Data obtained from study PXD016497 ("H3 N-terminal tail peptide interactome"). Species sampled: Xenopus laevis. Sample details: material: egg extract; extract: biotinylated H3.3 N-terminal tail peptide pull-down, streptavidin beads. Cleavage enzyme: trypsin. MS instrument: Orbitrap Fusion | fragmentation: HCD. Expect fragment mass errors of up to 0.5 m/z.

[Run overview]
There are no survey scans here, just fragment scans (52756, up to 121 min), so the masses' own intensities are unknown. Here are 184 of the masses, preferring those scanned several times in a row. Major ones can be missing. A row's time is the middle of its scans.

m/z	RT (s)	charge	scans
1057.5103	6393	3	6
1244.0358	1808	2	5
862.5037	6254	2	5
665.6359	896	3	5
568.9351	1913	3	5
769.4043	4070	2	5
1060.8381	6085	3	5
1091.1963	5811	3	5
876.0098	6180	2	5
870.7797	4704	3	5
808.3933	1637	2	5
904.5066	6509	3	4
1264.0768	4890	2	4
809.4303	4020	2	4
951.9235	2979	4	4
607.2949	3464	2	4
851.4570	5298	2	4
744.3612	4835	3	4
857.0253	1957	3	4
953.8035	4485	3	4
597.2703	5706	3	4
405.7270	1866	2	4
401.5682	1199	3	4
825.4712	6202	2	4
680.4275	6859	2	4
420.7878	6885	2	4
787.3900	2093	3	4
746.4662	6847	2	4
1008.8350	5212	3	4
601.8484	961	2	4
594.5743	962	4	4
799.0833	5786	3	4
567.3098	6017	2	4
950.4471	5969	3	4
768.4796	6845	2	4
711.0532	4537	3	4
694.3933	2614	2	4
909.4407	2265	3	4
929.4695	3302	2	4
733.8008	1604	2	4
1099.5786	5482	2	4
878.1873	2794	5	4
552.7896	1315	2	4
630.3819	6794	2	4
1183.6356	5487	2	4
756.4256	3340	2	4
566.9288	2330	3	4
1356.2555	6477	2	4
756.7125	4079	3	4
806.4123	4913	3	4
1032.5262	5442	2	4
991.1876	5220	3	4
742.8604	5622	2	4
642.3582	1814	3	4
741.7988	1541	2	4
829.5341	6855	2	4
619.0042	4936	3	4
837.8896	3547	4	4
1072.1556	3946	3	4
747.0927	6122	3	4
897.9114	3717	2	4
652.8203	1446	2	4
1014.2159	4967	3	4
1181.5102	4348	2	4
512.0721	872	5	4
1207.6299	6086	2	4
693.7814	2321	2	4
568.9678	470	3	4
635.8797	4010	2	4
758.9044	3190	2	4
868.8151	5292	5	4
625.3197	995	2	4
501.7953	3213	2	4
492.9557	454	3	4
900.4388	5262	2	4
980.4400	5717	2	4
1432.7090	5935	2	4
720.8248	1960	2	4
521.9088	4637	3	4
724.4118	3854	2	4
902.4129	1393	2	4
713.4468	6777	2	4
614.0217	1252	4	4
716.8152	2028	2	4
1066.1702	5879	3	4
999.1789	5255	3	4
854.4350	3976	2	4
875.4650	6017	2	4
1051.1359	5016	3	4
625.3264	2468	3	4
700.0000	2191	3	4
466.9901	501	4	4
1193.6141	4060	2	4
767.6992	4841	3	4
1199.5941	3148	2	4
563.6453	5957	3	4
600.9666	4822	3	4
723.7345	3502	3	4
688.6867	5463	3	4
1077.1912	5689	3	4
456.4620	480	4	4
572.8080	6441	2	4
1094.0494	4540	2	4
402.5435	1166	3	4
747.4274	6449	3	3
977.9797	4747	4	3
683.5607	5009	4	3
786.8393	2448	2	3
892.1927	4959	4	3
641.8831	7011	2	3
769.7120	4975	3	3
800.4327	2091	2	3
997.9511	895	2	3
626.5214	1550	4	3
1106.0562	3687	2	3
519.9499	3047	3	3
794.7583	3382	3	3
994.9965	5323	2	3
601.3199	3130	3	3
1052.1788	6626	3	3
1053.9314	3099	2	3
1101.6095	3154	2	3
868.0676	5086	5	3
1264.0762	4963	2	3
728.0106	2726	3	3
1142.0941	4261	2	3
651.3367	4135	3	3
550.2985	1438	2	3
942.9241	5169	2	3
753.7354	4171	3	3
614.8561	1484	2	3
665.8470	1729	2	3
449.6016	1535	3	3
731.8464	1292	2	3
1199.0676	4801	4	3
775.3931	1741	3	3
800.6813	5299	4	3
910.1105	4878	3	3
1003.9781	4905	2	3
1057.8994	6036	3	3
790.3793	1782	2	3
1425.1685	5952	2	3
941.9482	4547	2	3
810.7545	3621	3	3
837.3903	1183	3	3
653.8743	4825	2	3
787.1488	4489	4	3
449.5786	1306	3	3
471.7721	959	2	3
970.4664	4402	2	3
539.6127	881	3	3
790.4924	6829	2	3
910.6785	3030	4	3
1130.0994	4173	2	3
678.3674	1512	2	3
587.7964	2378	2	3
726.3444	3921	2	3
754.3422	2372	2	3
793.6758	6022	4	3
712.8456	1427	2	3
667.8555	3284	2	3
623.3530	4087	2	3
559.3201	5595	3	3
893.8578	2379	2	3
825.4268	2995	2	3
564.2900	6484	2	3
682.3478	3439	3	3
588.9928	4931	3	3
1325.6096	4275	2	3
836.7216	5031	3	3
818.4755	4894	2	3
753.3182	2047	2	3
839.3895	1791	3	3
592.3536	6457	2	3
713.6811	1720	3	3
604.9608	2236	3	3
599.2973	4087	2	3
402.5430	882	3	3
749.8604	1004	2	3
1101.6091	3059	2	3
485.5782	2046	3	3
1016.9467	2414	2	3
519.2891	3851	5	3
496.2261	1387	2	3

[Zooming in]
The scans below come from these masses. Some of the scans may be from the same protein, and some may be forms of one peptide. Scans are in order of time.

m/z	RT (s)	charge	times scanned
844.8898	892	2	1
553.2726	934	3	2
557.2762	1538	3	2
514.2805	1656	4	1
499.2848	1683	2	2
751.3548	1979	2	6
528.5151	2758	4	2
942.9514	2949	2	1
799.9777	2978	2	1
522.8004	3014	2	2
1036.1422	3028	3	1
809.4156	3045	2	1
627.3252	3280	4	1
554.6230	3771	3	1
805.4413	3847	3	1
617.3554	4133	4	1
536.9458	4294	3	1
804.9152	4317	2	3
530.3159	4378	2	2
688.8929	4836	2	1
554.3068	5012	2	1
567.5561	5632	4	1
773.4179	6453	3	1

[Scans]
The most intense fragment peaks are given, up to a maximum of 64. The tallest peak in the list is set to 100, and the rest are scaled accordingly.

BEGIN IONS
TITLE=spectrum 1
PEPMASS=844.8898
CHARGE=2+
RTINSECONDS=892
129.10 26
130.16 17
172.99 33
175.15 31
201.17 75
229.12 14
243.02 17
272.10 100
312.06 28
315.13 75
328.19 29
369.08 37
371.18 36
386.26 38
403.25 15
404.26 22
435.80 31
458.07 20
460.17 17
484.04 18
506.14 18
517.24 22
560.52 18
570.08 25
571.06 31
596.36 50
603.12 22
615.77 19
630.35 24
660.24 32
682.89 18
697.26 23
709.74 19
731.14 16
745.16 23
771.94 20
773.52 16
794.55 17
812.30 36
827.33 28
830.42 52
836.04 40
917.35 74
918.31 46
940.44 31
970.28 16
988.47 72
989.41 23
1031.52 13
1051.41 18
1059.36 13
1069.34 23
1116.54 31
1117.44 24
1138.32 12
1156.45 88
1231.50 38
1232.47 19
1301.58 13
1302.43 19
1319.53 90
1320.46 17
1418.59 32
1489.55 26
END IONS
Annotation:
- y3 +PAK, 315.13
- y4 +A, 386.26
- y8, 773.52
- y9 +G, 830.42
- y10 +S, 917.35
- y11 +A, 988.47
- y12 +A, 1059.36
- y13 +G, 1116.54
- y14 +D, 1231.50
- y15 +A, 1302.43
- b2 +[+42.0106]-AE, 243.02
- b5 +SGA, 458.07
- b7 +DG, 630.35
- y1-H2O, 129.10
- b3-H2O, 312.06
- b4-H2O, 369.08
- prec-H2O 2+, 836.04
- y10 isotope, 918.31
- y11 isotope, 989.41
- y13 isotope, 1117.44
- y14 isotope, 1232.47
Best candidate: [+42.0106]-AESGADGAASGTTGQAPAK
Confidence: very strong, 99%
Source protein: a variant or close relative of Ubiquilin-4 (XDRP1, Q6GN89)

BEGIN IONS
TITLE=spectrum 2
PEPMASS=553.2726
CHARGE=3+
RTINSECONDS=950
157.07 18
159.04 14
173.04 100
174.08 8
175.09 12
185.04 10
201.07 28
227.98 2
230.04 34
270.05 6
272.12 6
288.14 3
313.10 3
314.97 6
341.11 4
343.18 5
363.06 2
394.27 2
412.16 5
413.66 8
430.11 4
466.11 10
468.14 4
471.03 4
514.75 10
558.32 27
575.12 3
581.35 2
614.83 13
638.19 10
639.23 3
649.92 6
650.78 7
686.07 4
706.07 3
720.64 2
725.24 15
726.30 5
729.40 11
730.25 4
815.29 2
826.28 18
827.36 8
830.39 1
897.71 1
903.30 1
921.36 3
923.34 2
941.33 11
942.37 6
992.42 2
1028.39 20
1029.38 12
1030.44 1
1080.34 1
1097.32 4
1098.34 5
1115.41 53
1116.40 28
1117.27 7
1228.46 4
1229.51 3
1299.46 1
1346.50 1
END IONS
Annotation:
- y1 +R, 175.09
- y3 +YK, 466.11
- y4 +D, 581.35
- y5 +G, 638.19
- y6 +S, 725.24
- y6 2+, 363.06
- y7 +T, 826.28
- y7 2+, 413.66
- y8 +D, 941.33
- y8 2+, 471.03
- y9 +S, 1028.39
- y9 2+, 514.75
- y10 +S, 1115.41
- y10 2+, 558.32
- y11 +I, 1228.46
- y11 2+, 614.83
- y12 +A, 1299.46
- y14 2+ +SA, 729.40
- b2 +SL, 201.07
- b3 +S, 288.14
- b5 +AA, 430.11
- y1-H2O, 157.07
- y10-NH3, 1098.34
- b3-H2O, 270.05
- b4-H2O, 341.11
- b5-H2O, 412.16
- a2, 173.04
- y5 isotope, 639.23
- y6 isotope, 726.30
- y7 isotope, 827.36
- y8 isotope, 942.37
- y9 isotope, 1029.38
- y10 isotope, 1116.40
- y11 isotope, 1229.51
Best candidate: SLSAAISSDTSGDYKR
Confidence: very strong, 99%
Source protein: Annexin (anxa7.L, Q6DCF9)

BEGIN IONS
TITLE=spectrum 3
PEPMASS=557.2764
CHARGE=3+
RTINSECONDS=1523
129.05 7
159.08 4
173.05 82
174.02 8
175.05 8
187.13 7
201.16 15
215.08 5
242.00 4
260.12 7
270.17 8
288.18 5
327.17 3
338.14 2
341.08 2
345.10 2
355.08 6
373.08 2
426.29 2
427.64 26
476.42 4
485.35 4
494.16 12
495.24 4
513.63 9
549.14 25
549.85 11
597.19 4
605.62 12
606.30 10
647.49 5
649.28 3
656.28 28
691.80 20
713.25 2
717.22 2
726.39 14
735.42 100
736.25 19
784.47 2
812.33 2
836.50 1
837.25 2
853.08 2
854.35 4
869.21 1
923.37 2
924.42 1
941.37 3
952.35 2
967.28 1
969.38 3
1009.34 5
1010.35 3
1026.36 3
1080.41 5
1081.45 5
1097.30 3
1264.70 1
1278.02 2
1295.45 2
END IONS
Annotation:
- y1 +R, 175.05
- y3 +YR, 494.16
- y7, 854.35
- y7 2+, 427.64
- y8 +D, 969.38
- y8 2+, 485.35
- y9 +G, 1026.36
- y9 2+, 513.63
- y10 +A, 1097.30
- y10 2+, 549.14
- y11 2+ +I, 605.62
- y12 2+ +T, 656.28
- y13 2+ +A, 691.80
- y14 2+ +S, 735.42
- b2 +SL, 201.16
- b3 +S, 288.18
- y5-NH3, 649.28
- y9-NH3, 1009.34
- y10-NH3, 1080.41
- y14-H2O 2+, 726.39
- b3-H2O, 270.17
- a2, 173.05
- a3, 260.12
- y3 isotope, 495.24
- y9-NH3 isotope, 1010.35
Best candidate: SLSATIAGDTSGDYRR
Confidence: very strong, 99%
Source protein: a variant or close relative of Annexin (anxa7.L, Q6DCF9)

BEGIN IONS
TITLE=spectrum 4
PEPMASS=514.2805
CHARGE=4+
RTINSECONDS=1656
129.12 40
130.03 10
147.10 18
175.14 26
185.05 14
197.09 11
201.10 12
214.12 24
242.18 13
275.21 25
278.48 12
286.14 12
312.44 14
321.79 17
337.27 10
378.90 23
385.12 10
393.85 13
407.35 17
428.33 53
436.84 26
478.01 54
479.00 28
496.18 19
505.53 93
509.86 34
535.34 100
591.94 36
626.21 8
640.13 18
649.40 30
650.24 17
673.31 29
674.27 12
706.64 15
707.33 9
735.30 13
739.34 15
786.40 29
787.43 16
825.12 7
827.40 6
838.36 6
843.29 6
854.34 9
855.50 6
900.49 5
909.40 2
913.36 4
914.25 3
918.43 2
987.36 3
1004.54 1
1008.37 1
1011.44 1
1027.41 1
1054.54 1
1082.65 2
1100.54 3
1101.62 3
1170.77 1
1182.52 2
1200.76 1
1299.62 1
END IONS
Annotation: none made
Best candidate: unknown

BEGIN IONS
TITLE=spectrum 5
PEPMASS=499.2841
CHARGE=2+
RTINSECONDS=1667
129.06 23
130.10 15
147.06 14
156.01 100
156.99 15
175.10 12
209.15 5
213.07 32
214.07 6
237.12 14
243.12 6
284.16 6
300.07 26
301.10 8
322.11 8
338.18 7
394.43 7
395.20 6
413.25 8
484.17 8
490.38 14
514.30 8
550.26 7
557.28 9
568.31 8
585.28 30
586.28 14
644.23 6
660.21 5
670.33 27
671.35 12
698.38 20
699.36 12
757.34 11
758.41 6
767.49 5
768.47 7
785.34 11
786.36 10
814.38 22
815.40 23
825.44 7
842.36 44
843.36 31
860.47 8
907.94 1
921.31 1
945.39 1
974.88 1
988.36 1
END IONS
Annotation:
- y1 +H, 156.01
- y2 +G, 213.07
- y3 +S, 300.07
- y4 +I, 413.25
- y5 +A, 484.17
- b4, 514.30
- b5 +A, 585.28
- b6 +I, 698.38
- b7 +S, 785.34
- b8 +G, 842.36
- b5-NH3, 568.31
- b7-H2O, 767.49
- b7-NH3, 768.47
- b8-NH3, 825.44
- a1, 129.06
- a5, 557.28
- a6, 670.33
- prec-H2O 2+, 490.38
- b5 isotope, 586.28
- b6 isotope, 699.36
Best candidate: RMLLAISGH
Confidence: very strong, 99%
Source protein: Annexin (anxa7.L, Q6DCF9)

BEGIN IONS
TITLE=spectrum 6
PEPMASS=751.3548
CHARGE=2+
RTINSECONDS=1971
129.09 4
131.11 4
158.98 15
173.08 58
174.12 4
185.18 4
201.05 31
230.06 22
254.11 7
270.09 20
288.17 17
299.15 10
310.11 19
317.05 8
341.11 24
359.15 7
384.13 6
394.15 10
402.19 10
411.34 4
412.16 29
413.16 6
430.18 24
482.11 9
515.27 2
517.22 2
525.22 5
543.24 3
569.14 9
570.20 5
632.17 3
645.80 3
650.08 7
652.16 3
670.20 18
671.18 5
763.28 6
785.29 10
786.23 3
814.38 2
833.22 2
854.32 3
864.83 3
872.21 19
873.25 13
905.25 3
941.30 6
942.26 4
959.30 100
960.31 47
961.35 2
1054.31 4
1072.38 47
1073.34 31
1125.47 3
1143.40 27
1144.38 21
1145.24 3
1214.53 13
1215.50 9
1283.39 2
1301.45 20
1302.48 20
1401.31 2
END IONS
Compared with scan 2, this peptide measures about 156.10 Da lighter. Recurring here: scan 2's b2, b3 and b5. Shifted by that mass: scan 2's y3 to 310.11 (y2 here), y5 to 482.11 (y4 here), y6 to 569.14 (y5 here), y7 to 670.20 (y6 here), y8 to 785.29 (y7 here).
Annotation:
- y2 +YK, 310.11
- y4 +GD, 482.11
- y5 +S, 569.14
- y6 +T, 670.20
- y7 +D, 785.29
- y8 +S, 872.21
- y9 +S, 959.30
- y10 +I, 1072.38
- y11 +A, 1143.40
- y12 +A, 1214.53
- y13 +S, 1301.45
- b2 +SL, 201.05
- b3 +S, 288.17
- b4 +A, 359.15
- b5 +A, 430.18
- b6 +I, 543.24
- y1-H2O, 129.09
- y6-H2O, 652.16
- y7-H2O 2+, 384.13
- y8-H2O, 854.32
- y9-H2O, 941.30
- y10-H2O, 1054.31
- y11-H2O, 1125.47
- b3-H2O, 270.09
- b4-H2O, 341.11
- b5-H2O, 412.16
- b6-H2O, 525.22
- b9-H2O, 814.38
- a2, 173.08
- a5, 402.19
- a6, 515.27
- y6 isotope, 671.18
- y7 isotope, 786.23
- y8 isotope, 873.25
- y9 isotope, 960.31
- y10 isotope, 1073.34
- y11 isotope, 1144.38
- y12 isotope, 1215.50
- y13 isotope, 1302.48
Best candidate: SLSAAISSDTSGDYK
Confidence: very strong, 99%
Source protein: Annexin (anxa7.L, Q6DCF9)

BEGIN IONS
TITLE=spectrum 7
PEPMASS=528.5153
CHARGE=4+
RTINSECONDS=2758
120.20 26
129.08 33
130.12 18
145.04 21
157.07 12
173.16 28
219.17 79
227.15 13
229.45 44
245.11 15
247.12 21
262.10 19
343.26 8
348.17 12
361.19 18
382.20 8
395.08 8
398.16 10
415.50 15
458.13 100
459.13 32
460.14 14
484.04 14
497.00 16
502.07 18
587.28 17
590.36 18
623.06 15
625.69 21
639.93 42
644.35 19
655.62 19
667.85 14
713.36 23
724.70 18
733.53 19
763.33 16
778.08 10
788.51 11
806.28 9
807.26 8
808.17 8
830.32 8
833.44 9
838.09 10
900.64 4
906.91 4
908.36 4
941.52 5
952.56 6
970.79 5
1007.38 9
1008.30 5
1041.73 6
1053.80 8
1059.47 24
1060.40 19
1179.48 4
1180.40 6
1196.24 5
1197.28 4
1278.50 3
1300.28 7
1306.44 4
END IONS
Annotation:
- y2 +SR, 262.10
- y3 +V, 361.19
- y4 +P, 458.13
- y5 +E, 587.28
- y7 +FV, 833.44
- y9 +PE, 1059.47
- y17 3+, 655.62
- b2 +FV, 247.12
- b3 +T, 348.17
- b11, 1278.50
- b11 2+, 639.93
- b12 2+ +F, 713.36
- b13 2+ +V, 763.33
- y1-H2O, 157.07
- y2-NH3, 245.11
- y3-H2O, 343.26
- y10-NH3, 1179.48
- y13-H2O 2+, 788.51
- y14-H2O 2+, 838.09
- a2, 219.17
- y4 isotope, 459.13
- y9 isotope, 1060.40
Best candidate: FVTAVEMHHPEFVEPVSR
Confidence: very strong, 99%
Source protein: Glutathione S-transferase kappa (gstk1.L, A0A1L8FIX2)

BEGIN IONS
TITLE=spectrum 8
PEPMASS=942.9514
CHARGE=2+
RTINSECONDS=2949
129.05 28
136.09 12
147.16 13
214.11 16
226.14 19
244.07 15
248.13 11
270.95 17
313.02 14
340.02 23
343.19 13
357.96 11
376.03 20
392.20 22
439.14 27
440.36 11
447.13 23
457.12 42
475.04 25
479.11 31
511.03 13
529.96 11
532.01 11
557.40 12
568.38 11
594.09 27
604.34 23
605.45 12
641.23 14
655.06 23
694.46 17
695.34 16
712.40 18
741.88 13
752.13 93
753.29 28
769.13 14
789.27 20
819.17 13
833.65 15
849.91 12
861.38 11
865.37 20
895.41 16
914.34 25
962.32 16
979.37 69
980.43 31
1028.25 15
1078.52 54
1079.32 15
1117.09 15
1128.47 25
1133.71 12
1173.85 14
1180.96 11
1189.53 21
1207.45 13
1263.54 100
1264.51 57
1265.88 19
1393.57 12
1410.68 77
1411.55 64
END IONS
Annotation:
- y1 +K, 147.16
- y2 +T, 248.13
- y4 +SG, 392.20
- y5 +S, 479.11
- y6 +D, 594.09
- y8 +GT, 752.13
- y9 +L, 865.37
- y10 +N, 979.37
- y11 +V, 1078.52
- y13 +GQ, 1263.54
- y14 +F, 1410.68
- b5, 376.03
- b6 +V, 475.04
- y1-H2O, 129.05
- y10-NH3, 962.32
- y12-NH3, 1189.53
- y14-NH3, 1393.57
- b3-H2O, 214.11
- b4-H2O, 270.95
- b5-H2O, 357.96
- b6-H2O, 457.12
- b9-H2O, 789.27
- a6, 447.13
- y8 isotope, 753.29
- y10 isotope, 980.43
- y13 isotope, 1264.51
- y14 isotope, 1411.55
Best candidate: SGSGSVFGQVNLGTDSSGTK
Confidence: very strong, 99%
Source protein: Germinal-center associated nuclear protein (mcm3ap.L, A0A1L8EWK2)

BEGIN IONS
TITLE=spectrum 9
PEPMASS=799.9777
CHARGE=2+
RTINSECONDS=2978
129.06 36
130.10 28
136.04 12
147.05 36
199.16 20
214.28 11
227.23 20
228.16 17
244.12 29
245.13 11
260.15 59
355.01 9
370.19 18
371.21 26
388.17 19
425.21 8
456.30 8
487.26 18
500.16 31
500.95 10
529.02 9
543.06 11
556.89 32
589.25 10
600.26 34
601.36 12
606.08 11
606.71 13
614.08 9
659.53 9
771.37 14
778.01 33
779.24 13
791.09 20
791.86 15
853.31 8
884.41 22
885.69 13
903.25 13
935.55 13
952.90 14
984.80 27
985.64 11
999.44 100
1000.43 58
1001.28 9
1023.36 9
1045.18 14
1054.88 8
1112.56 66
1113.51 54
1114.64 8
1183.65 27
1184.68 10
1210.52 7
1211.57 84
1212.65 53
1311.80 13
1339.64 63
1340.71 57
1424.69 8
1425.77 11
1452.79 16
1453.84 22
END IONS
Annotation:
- y1 +K, 147.05
- y2 +I, 260.15
- y3 +Q, 388.17
- y4 +V, 487.26
- y5 +L, 600.26
- b2 +II, 227.23
- b7, 771.37
- b8 +I, 884.41
- b9 +D, 999.44
- b9 2+, 500.16
- b10 +L, 1112.56
- b10 2+, 556.89
- b11 +V, 1211.57
- b12 +Q, 1339.64
- b13 +I, 1452.79
- y1-H2O, 129.06
- y3-H2O, 370.19
- a2, 199.16
- a4, 371.21
- a13, 1424.69
- a11 or y10-NH3, 1183.65
- prec-H2O 2+, 791.09
- y5 isotope, 601.36
- b9 isotope, 1000.43
- b10 isotope, 1113.51
- b11 isotope, 1212.65
- b12 isotope, 1340.71
Best candidate: IIATRSEIDLVQIK
Confidence: very strong, 99%
Source protein: a variant or close relative of Annexin (anxa7.L, Q6DCF9)

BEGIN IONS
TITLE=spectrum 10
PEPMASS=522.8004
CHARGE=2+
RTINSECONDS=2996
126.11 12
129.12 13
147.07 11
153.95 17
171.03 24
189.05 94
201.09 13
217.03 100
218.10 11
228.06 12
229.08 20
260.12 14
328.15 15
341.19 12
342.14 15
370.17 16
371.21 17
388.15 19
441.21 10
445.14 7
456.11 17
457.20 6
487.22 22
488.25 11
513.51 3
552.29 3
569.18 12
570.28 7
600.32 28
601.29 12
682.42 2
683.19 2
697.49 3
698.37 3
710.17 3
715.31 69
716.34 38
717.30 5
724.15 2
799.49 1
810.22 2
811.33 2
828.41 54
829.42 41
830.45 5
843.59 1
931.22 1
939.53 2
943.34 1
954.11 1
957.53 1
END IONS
Relative to scan 9, this peptide measures about 554.35 Da lighter. Shared peaks include scan 9's y1, y2, y3, y4 and y5. Moved by the same mass: scan 9's b7 to 217.03 (b2 here), b9 to 445.14 (b4 here).
Annotation:
- y1 +K, 147.07
- y2 +I, 260.12
- y3 +Q, 388.15
- y4 +V, 487.22
- y5 +L, 600.32
- y6 +D, 715.31
- y7 +I, 828.41
- b2 +SE, 217.03
- b4 +ID, 445.14
- y3-H2O, 370.17
- y3-NH3, 371.21
- y6-NH3, 698.37
- y8-H2O, 939.53
- a2, 189.05
- y5 isotope, 601.29
- y6 isotope, 716.34
Best candidate: SEIDLVQIK
Confidence: very strong, 99%
Source protein: Annexin (anxa7.L, Q6DCF9)

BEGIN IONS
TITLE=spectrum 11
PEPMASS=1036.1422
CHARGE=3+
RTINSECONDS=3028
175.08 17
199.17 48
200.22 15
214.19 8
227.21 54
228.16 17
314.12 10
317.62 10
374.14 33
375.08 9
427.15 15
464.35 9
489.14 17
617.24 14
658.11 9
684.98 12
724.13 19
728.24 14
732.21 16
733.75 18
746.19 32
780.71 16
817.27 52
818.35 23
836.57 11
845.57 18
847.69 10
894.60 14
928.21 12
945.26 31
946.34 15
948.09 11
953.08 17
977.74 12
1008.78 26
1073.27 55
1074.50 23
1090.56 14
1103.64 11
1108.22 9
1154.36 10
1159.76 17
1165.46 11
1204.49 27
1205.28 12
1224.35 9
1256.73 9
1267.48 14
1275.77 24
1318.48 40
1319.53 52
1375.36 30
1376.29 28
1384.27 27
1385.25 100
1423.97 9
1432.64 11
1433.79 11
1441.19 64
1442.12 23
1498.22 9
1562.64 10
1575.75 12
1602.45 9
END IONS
Annotation:
- y1 +R, 175.08
- y3 +AQ, 374.14
- y4 +D, 489.14
- y5 +Q, 617.24
- y6 +E, 746.19
- y7 +A, 817.27
- y8 +Q, 945.26
- y9 +Q, 1073.27
- y10 +M, 1204.49
- y11 +N, 1318.48
- y20 2+, 1159.76
- y24 2+, 1384.27
- b2 +LL, 227.21
- b4 +IS, 427.15
- b4 2+, 214.19
- b13 2+, 724.13
- b14 +Q, 1575.75
- b15 2+ +N, 845.57
- y6-H2O, 728.24
- a2, 199.17
- y3 isotope, 375.08
- y8 isotope, 946.34
Best candidate: LLISMCQGNRDESQNVNMQQAEQDAQR
Confidence: very strong, 99%
Source protein: a variant or close relative of Annexin (anxa7.L, Q6DCF9)

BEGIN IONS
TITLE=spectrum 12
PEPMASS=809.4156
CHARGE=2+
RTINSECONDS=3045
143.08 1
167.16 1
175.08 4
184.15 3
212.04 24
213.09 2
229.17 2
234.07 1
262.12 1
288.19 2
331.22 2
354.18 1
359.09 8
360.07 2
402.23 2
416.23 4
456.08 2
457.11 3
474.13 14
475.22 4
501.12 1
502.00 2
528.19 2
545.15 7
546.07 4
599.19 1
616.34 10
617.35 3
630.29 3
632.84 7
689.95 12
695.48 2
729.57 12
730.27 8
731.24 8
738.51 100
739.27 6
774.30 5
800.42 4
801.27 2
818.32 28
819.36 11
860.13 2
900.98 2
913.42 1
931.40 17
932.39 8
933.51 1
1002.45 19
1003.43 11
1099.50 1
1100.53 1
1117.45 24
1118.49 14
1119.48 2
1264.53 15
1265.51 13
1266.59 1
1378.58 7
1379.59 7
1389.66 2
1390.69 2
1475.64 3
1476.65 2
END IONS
Annotation:
- y1 +R, 175.08
- y2 +L, 288.19
- y3 +K, 416.23
- y4 +E, 545.15
- y5 +A, 616.34
- y7 +SD, 818.32
- y8 +L, 931.40
- y9 +A, 1002.45
- y10 +D, 1117.45
- y11 +F, 1264.53
- y11 2+, 632.84
- y12 +N, 1378.58
- y12 2+, 689.95
- y13 +P, 1475.64
- y13 2+, 738.51
- y14 2+ +A, 774.30
- b5, 501.12
- y4-NH3, 528.19
- y8-H2O, 913.42
- y8-H2O 2+, 457.11
- y10-H2O, 1099.50
- a3, 212.04
- y5 isotope, 617.35
- y7 isotope, 819.36
- y8 isotope, 932.39
- y9 isotope, 1003.43
- y10 isotope, 1118.49
- y11 isotope, 1265.51
- y12 isotope, 1379.59
- y13 isotope, 1476.65
Best candidate: AAPNFDALSDAEKLR
Confidence: very strong, 99%
Source protein: Annexin (anxa7.L, Q6DCF9)

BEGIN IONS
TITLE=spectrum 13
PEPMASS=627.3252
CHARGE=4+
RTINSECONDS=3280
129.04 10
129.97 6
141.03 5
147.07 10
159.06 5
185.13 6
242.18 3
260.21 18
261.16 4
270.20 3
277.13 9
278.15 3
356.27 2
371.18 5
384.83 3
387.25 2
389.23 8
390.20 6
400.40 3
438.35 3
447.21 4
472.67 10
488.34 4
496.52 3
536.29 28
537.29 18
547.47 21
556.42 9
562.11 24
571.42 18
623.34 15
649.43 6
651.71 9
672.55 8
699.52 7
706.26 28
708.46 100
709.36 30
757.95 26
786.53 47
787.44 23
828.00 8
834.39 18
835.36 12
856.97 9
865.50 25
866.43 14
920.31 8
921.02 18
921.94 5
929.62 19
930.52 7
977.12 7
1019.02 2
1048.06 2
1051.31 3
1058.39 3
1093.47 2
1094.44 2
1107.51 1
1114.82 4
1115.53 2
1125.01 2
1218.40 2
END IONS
Annotation:
- y1 +K, 147.07
- y2 +I, 260.21
- y3 +E, 389.23
- y4 +F, 536.29
- y5 +L, 649.43
- y6 +G, 706.26
- y8 +GA, 834.39
- b2 +IA, 185.13
- b7 2+, 387.25
- b12 2+, 708.46
- b12 3+, 472.67
- b13 2+ +V, 757.95
- b14 2+ +G, 786.53
- b16 2+ +TG, 865.50
- b18 2+ +AG, 929.62
- y1-H2O, 129.04
- y2-H2O, 242.18
- y3-H2O, 371.18
- b15-H2O 2+, 828.00
- b19-H2O 2+, 977.12
- y8 isotope, 835.36
Best candidate: IASRTDELREEDVGTGAGLFEIK
Confidence: very strong, 99%
Source protein: T-complex protein 1 subunit gamma (cct3, P50143)

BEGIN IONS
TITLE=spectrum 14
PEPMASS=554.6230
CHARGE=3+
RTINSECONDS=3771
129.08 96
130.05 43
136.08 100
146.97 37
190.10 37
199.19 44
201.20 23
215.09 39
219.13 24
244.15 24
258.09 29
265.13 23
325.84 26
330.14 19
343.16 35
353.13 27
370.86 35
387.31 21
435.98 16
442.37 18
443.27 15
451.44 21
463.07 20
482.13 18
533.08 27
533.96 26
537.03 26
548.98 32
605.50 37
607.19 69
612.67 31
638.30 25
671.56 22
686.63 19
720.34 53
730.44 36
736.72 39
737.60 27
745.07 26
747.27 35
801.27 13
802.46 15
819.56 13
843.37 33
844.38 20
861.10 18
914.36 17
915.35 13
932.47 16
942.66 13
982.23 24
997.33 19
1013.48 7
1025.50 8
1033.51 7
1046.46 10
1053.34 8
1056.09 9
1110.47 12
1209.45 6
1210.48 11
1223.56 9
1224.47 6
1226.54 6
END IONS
Annotation:
- y1 +K, 146.97
- y5, 607.19
- y6 +L, 720.34
- y7 +V, 819.56
- y8 +L, 932.47
- y12 2+, 671.56
- y13 2+ +M, 736.72
- b1 +[+42.0106]-M[+15.9949], 190.10
- b6, 730.44
- b7 +L, 843.37
- y1-H2O, 129.08
- y9-H2O, 1013.48
- prec-H2O 3+, 548.98
- b7 isotope, 844.38
Best candidate: [+42.0106]-M[+15.9949]MGRPVLVLSQNMK
Confidence: strong, 95%
Source protein: T-complex protein 1 subunit gamma (cct3, P50143)

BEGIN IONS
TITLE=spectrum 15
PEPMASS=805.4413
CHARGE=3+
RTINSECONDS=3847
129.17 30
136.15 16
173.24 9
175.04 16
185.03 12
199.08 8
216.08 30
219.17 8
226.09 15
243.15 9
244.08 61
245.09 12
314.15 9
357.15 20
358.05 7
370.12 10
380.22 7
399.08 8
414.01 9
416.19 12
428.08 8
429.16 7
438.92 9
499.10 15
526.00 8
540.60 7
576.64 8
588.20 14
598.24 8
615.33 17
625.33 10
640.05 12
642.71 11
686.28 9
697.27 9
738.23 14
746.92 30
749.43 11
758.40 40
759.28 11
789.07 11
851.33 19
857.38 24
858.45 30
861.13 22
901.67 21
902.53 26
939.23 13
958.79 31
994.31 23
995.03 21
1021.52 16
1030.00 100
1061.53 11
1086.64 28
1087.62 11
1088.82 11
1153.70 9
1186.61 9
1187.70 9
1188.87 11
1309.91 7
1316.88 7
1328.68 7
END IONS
Annotation:
- y1 +R, 175.04
- y3 +KL, 416.19
- y5 +GD, 588.20
- y7 +GI, 758.40
- y7 2+, 380.22
- y11, 1186.61
- y16 2+, 858.45
- y18 2+ +LS, 958.79
- y19 2+ +A, 994.31
- y20 2+ +A, 1030.00
- b2 +NE, 244.08
- b3 +I, 357.15
- b4 +A, 428.08
- b5 +A, 499.10
- y3-NH3, 399.08
- b2-H2O, 226.09
- a2, 216.08
- y8 or b17 2+, 857.38
- b3 isotope, 358.05
- y7 isotope, 759.28
Best candidate: NEIAALSNTGKEVMVVGIGDKLR
Confidence: very strong, 99%
Source protein: ATP synthase subunit gamma (atp5f1c.L, Q6INB6)

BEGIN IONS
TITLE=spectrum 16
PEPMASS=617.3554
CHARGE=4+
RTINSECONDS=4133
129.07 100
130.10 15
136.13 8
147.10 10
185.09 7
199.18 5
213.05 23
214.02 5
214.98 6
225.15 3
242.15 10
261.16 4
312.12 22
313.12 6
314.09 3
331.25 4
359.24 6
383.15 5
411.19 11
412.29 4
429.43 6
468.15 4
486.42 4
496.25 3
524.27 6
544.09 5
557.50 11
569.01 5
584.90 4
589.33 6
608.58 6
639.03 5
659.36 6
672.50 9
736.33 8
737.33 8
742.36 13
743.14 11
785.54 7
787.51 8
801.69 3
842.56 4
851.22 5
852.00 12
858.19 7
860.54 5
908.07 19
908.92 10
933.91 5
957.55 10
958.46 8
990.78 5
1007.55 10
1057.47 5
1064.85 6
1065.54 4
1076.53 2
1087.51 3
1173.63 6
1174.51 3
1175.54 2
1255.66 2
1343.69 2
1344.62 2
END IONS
Annotation:
- y1 +K, 147.10
- y3 +LV, 359.24
- y5 +HY, 659.36
- y6 +Q, 787.51
- y8 2+ +LA, 486.42
- y10 +SD, 1173.63
- y12 +GI, 1343.69
- y12 2+, 672.50
- y13 2+ +K, 736.33
- y16 2+ +ITE, 908.07
- y17 2+ +V, 957.55
- y18 2+ +V, 1007.55
- y20 3+ +PD, 742.36
- b2 +LK, 242.15
- y1-H2O, 129.07
- y15-H2O 2+, 842.56
- b2-NH3, 225.15
- imm(Y), 136.13
- y10 isotope, 1174.51
- y12 isotope, 1344.62
Best candidate: LKPDVVITEKGISDLAQHYLVK
Confidence: very strong, 99%
Source protein: T-complex protein 1 subunit gamma (cct3, P50143)

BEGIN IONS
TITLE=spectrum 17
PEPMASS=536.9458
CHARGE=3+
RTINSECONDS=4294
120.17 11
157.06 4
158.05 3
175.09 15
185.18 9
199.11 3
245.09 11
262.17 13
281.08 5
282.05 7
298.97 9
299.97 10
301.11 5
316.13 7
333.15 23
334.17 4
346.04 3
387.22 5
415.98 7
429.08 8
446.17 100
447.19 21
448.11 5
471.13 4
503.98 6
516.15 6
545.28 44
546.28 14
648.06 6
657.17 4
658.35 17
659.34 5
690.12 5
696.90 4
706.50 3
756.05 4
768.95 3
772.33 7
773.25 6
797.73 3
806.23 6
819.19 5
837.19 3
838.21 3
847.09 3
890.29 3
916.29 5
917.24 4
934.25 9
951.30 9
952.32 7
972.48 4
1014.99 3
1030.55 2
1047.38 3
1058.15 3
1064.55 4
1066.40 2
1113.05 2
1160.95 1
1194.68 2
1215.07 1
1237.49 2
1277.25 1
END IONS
Annotation:
- y1 +R, 175.09
- y2 +S, 262.17
- y3 +A, 333.15
- y4 +L, 446.17
- y5 +V, 545.28
- y6 +L, 658.35
- y7 +N, 772.33
- b4, 387.22
- b5 +E, 516.15
- b7 +SS, 690.12
- b8 +F, 837.19
- b9 +N, 951.30
- b10 +L, 1064.55
- y1-H2O, 157.06
- y2-NH3, 245.09
- y3-NH3, 316.13
- b9-NH3, 934.25
- b10-NH3, 1047.38
- imm(F), 120.17
- y4 isotope, 447.19
- y5 isotope, 546.28
- y6 isotope, 659.34
Best candidate: LGTDESSFNLVLASR
Confidence: very strong, 99%
Source protein: Annexin (anxa7.L, Q6DCF9)

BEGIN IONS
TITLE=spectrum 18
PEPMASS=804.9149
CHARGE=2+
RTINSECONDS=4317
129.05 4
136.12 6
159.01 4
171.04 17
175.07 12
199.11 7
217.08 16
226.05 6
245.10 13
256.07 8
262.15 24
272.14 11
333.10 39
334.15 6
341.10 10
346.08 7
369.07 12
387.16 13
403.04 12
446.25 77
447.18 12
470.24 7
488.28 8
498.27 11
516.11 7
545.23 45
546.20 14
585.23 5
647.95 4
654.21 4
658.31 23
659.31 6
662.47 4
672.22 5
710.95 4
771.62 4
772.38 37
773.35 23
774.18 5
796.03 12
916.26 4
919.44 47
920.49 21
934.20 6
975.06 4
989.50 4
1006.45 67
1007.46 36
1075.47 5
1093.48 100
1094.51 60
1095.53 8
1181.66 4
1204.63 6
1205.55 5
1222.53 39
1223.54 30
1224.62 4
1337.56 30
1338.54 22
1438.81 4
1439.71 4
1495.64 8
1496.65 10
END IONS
Same neutral mass as scan 17, in a different charge state and at about the same time. Shared peaks include scan 17's b5, y1, y2, y3, y4, y5, y6 and y7.
Annotation:
- y1 +R, 175.07
- y2 +S, 262.15
- y3 +A, 333.10
- y4 +L, 446.25
- y5 +V, 545.23
- y6 +L, 658.31
- y7 +N, 772.38
- y8 +F, 919.44
- y9 +S, 1006.45
- y10 +S, 1093.48
- y11 +E, 1222.53
- y12 +D, 1337.56
- y14 +GT, 1495.64
- b2 +LG, 171.04
- b3 +T, 272.14
- b4 +D, 387.16
- b5 +E, 516.11
- y2-NH3, 245.10
- y9-NH3, 989.50
- y10-H2O, 1075.47
- y11-H2O, 1204.63
- y13-H2O 2+, 710.95
- b4-H2O, 369.07
- b5-H2O, 498.27
- b6-H2O, 585.23
- b7-H2O, 672.22
- b9-NH3, 934.20
- a5, 488.28
- prec-H2O 2+, 796.03
- y4 isotope, 447.18
- y5 isotope, 546.20
- y6 isotope, 659.31
- y7 isotope, 773.35
- y8 isotope, 920.49
- y9 isotope, 1007.46
- y10 isotope, 1094.51
- y11 isotope, 1223.54
- y12 isotope, 1338.54
Best candidate: LGTDESSFNLVLASR
Confidence: very strong, 99%
Source protein: Annexin (anxa7.L, Q6DCF9)

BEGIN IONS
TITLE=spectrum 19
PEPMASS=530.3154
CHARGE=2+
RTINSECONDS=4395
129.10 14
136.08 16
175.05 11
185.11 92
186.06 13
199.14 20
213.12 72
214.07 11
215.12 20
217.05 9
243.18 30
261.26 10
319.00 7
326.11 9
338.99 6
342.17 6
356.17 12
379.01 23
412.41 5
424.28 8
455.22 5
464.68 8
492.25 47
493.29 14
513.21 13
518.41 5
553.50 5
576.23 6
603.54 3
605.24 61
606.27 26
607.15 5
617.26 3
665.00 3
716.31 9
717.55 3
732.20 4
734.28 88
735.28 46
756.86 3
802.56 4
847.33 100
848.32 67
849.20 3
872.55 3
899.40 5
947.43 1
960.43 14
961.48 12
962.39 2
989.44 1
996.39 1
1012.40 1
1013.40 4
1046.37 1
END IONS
Annotation:
- y1 +R, 175.05
- y3 +CT, 379.01
- y4 +L, 492.25
- y5 +I, 605.24
- y6 +E, 734.28
- y7 +I, 847.33
- y7 2+, 424.28
- y8 +L, 960.43
- b2 +VL, 213.12
- b3 +I, 326.11
- b4 +E, 455.22
- y6-H2O, 716.31
- a2, 185.11
- y4 isotope, 493.29
- y5 isotope, 606.27
- y6 isotope, 735.28
- y7 isotope, 848.32
Best candidate: VLIEILCTR
Confidence: very strong, 99%
Source protein: Annexin (anxa7.L, Q6DCF9)

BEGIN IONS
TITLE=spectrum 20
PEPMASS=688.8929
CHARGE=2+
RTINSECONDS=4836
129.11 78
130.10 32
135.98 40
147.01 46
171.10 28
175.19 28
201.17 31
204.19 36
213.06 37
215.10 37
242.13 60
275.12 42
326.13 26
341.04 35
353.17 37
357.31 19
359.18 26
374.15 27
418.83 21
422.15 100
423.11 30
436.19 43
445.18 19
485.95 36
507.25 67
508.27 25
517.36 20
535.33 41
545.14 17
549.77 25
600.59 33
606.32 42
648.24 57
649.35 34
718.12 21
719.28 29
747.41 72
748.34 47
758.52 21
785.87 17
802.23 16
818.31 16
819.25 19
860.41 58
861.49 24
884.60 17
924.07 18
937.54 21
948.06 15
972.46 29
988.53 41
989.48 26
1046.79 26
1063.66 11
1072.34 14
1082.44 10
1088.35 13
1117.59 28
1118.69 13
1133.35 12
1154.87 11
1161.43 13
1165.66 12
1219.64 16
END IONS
Annotation:
- y1 +K, 147.01
- y2 +G, 204.19
- y3 +A, 275.12
- y4 +F, 422.15
- y5 +I, 535.33
- y6 +L, 648.24
- y7 +V, 747.41
- y7 2+, 374.15
- y8 +L, 860.41
- y9 +Q, 988.53
- y10 +E, 1117.59
- y1-H2O, 129.11
- b3-H2O, 242.13
- b9-H2O, 937.54
- y4 isotope, 423.11
- y8 isotope, 861.49
- y9 isotope, 989.48
- y10 isotope, 1118.69
Best candidate: ASTEQLVLIFAGK
Confidence: very strong, 99%
Source protein: a variant or close relative of Ubiquilin-4 (XDRP1, Q6GN89)

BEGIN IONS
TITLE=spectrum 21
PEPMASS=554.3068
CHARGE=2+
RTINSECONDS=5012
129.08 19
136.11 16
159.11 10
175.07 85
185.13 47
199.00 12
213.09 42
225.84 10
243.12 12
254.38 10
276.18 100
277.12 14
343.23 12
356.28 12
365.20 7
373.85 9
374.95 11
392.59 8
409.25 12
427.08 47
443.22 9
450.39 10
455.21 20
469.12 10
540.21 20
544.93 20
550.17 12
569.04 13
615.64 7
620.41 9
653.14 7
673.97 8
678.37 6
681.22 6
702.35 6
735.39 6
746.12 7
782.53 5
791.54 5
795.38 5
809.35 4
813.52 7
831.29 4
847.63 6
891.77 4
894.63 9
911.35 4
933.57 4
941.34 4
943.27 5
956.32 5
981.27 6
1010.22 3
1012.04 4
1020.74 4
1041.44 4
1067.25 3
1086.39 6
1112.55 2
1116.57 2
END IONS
Compared with scan 19, the neutral mass is about 47.98 Da heavier. The peaks in common include that scan's b2, b4 and y1. Shifted by that mass: that scan's y3 to 427.08, y4 to 540.21, y5 to 653.14.
Annotation:
- y1 +R, 175.07
- y2 +T, 276.18
- y3 +C[+47.9847], 427.08
- y4 +L, 540.21
- y5 +I, 653.14
- b2 +VL, 213.09
- b4 +IE, 455.21
- b8, 933.57
- a2, 185.13
Best candidate: VLIEILC[+47.9847]TR
Confidence: strong, 90%
Source protein: Annexin (anxa7.L, Q6DCF9)

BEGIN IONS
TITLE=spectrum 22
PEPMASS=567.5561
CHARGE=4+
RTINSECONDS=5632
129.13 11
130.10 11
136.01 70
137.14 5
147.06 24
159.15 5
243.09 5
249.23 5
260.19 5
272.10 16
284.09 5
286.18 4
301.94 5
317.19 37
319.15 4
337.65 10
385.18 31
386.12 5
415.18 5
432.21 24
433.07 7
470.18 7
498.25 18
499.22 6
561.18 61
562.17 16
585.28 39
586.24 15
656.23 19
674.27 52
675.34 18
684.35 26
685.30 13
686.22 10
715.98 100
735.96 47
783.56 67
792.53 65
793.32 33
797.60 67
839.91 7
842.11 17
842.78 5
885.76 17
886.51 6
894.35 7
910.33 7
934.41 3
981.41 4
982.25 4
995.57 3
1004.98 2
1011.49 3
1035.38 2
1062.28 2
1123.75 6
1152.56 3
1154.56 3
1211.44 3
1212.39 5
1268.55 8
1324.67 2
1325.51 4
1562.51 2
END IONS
Annotation:
- y1 +K, 147.06
- y2 +L, 260.19
- y3 +G, 317.19
- y3 2+, 159.15
- y4 +D, 432.21
- y5 +E, 561.18
- y6 +I, 674.27
- y6 2+, 337.65
- y8 +GY, 894.35
- y9 +S, 981.41
- y13 2+, 735.96
- y14 2+ +I, 792.53
- y15 2+ +V, 842.11
- y16 2+ +S, 885.76
- b2 +RD, 272.10
- b3 +L, 385.18
- b4 +L, 498.25
- b5 +S, 585.28
- b6 +V, 684.35
- b13 2+, 715.98
- b14 2+ +Y, 797.60
- b18 2+, 1004.98
- y2-NH3, 243.09
- y4-NH3, 415.18
- y6-H2O, 656.23
- y14-H2O 2+, 783.56
- b18-H2O 2+, 995.57
- a1 or y1-H2O, 129.13
- imm(Y), 136.01
- b3 isotope, 386.12
- y4 isotope, 433.07
- b4 isotope, 499.22
- y5 isotope, 562.17
- b5 isotope, 586.24
- y6 isotope, 675.34
- b6 isotope, 685.30
Best candidate: RDLLSVIGREFSGYIEDGLK
Confidence: very strong, 99%
Source protein: Annexin (anxa7.L, Q6DCF9)

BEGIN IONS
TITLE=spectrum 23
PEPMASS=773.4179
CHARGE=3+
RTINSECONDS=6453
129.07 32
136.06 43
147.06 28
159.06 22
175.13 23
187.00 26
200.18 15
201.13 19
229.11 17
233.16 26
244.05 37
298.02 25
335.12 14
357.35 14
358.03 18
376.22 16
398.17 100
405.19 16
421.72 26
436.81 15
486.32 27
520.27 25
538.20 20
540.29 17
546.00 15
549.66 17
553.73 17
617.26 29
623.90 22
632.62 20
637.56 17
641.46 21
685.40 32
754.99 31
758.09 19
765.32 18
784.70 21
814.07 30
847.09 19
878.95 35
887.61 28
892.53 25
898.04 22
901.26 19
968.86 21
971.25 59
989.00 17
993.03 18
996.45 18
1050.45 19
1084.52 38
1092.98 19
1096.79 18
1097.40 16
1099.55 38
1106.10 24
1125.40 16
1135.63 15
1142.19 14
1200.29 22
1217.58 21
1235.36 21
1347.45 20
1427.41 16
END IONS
Annotation:
- y1 +K, 147.06
- y4 +YLD, 538.20
- y6 +LN, 765.32
- y9 2+ +DLI, 553.73
- b4, 520.27
- b5 +P, 617.26
- b7 2+ +PQ, 421.72
- b8 +E, 971.25
- b8 2+, 486.32
- b9 +I, 1084.52
- y1-H2O, 129.07
- y2-H2O, 244.05
- y10-NH3, 1217.58
- a3, 405.19
- imm(Y), 136.06
Best candidate: YRISPPQEIQDLILNYLDK
Confidence: very strong, 99%
Source protein: Methyltransferase DDB_G0268948 (XB5885669.L, A0A1L8EX65)

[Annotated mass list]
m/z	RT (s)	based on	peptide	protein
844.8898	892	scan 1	[+42.0106]-AESGADGAASGTTGQAPAK	a variant or close relative of XDRP1
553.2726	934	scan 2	SLSAAISSDTSGDYKR	anxa7.L
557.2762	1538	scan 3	SLSATIAGDTSGDYRR	a variant or close relative of anxa7.L
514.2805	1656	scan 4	unknown	-
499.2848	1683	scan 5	RMLLAISGH	anxa7.L
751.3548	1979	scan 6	SLSAAISSDTSGDYK	anxa7.L
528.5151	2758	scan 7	FVTAVEMHHPEFVEPVSR	gstk1.L
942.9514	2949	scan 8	SGSGSVFGQVNLGTDSSGTK	mcm3ap.L
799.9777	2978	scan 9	IIATRSEIDLVQIK	a variant or close relative of anxa7.L
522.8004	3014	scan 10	SEIDLVQIK	anxa7.L
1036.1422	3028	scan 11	LLISMCQGNRDESQNVNMQQAEQDAQR	a variant or close relative of anxa7.L
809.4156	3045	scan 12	AAPNFDALSDAEKLR	anxa7.L
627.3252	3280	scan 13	IASRTDELREEDVGTGAGLFEIK	cct3
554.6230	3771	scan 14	[+42.0106]-M[+15.9949]MGRPVLVLSQNMK	cct3
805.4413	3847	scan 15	NEIAALSNTGKEVMVVGIGDKLR	atp5f1c.L
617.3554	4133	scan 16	LKPDVVITEKGISDLAQHYLVK	cct3
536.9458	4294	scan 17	LGTDESSFNLVLASR	anxa7.L
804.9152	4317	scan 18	LGTDESSFNLVLASR	anxa7.L
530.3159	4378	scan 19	VLIEILCTR	anxa7.L
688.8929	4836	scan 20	ASTEQLVLIFAGK	a variant or close relative of XDRP1
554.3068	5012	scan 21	VLIEILC[+47.9847]TR	anxa7.L
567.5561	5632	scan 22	RDLLSVIGREFSGYIEDGLK	anxa7.L
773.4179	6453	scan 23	YRISPPQEIQDLILNYLDK	Methyltransferase DDB_G0268948 (A0A1L8EX65)

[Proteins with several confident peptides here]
- Scans 1 and 20: 2 peptides of Ubiquilin-4 (XDRP1, Q6GN89) or of its close relatives.
- Scans 2, 3, 5, 6, 9, 10, 11, 12, 17, 18, 19, 21 and 22: 11 peptides of Annexin (anxa7.L, Q6DCF9) or of its close relatives.
- Scans 13, 14 and 16: 3 peptides of T-complex protein 1 subunit gamma (cct3, P50143). These scans cover residues 1-14, 284-305 and 330-352 of its 547 residues.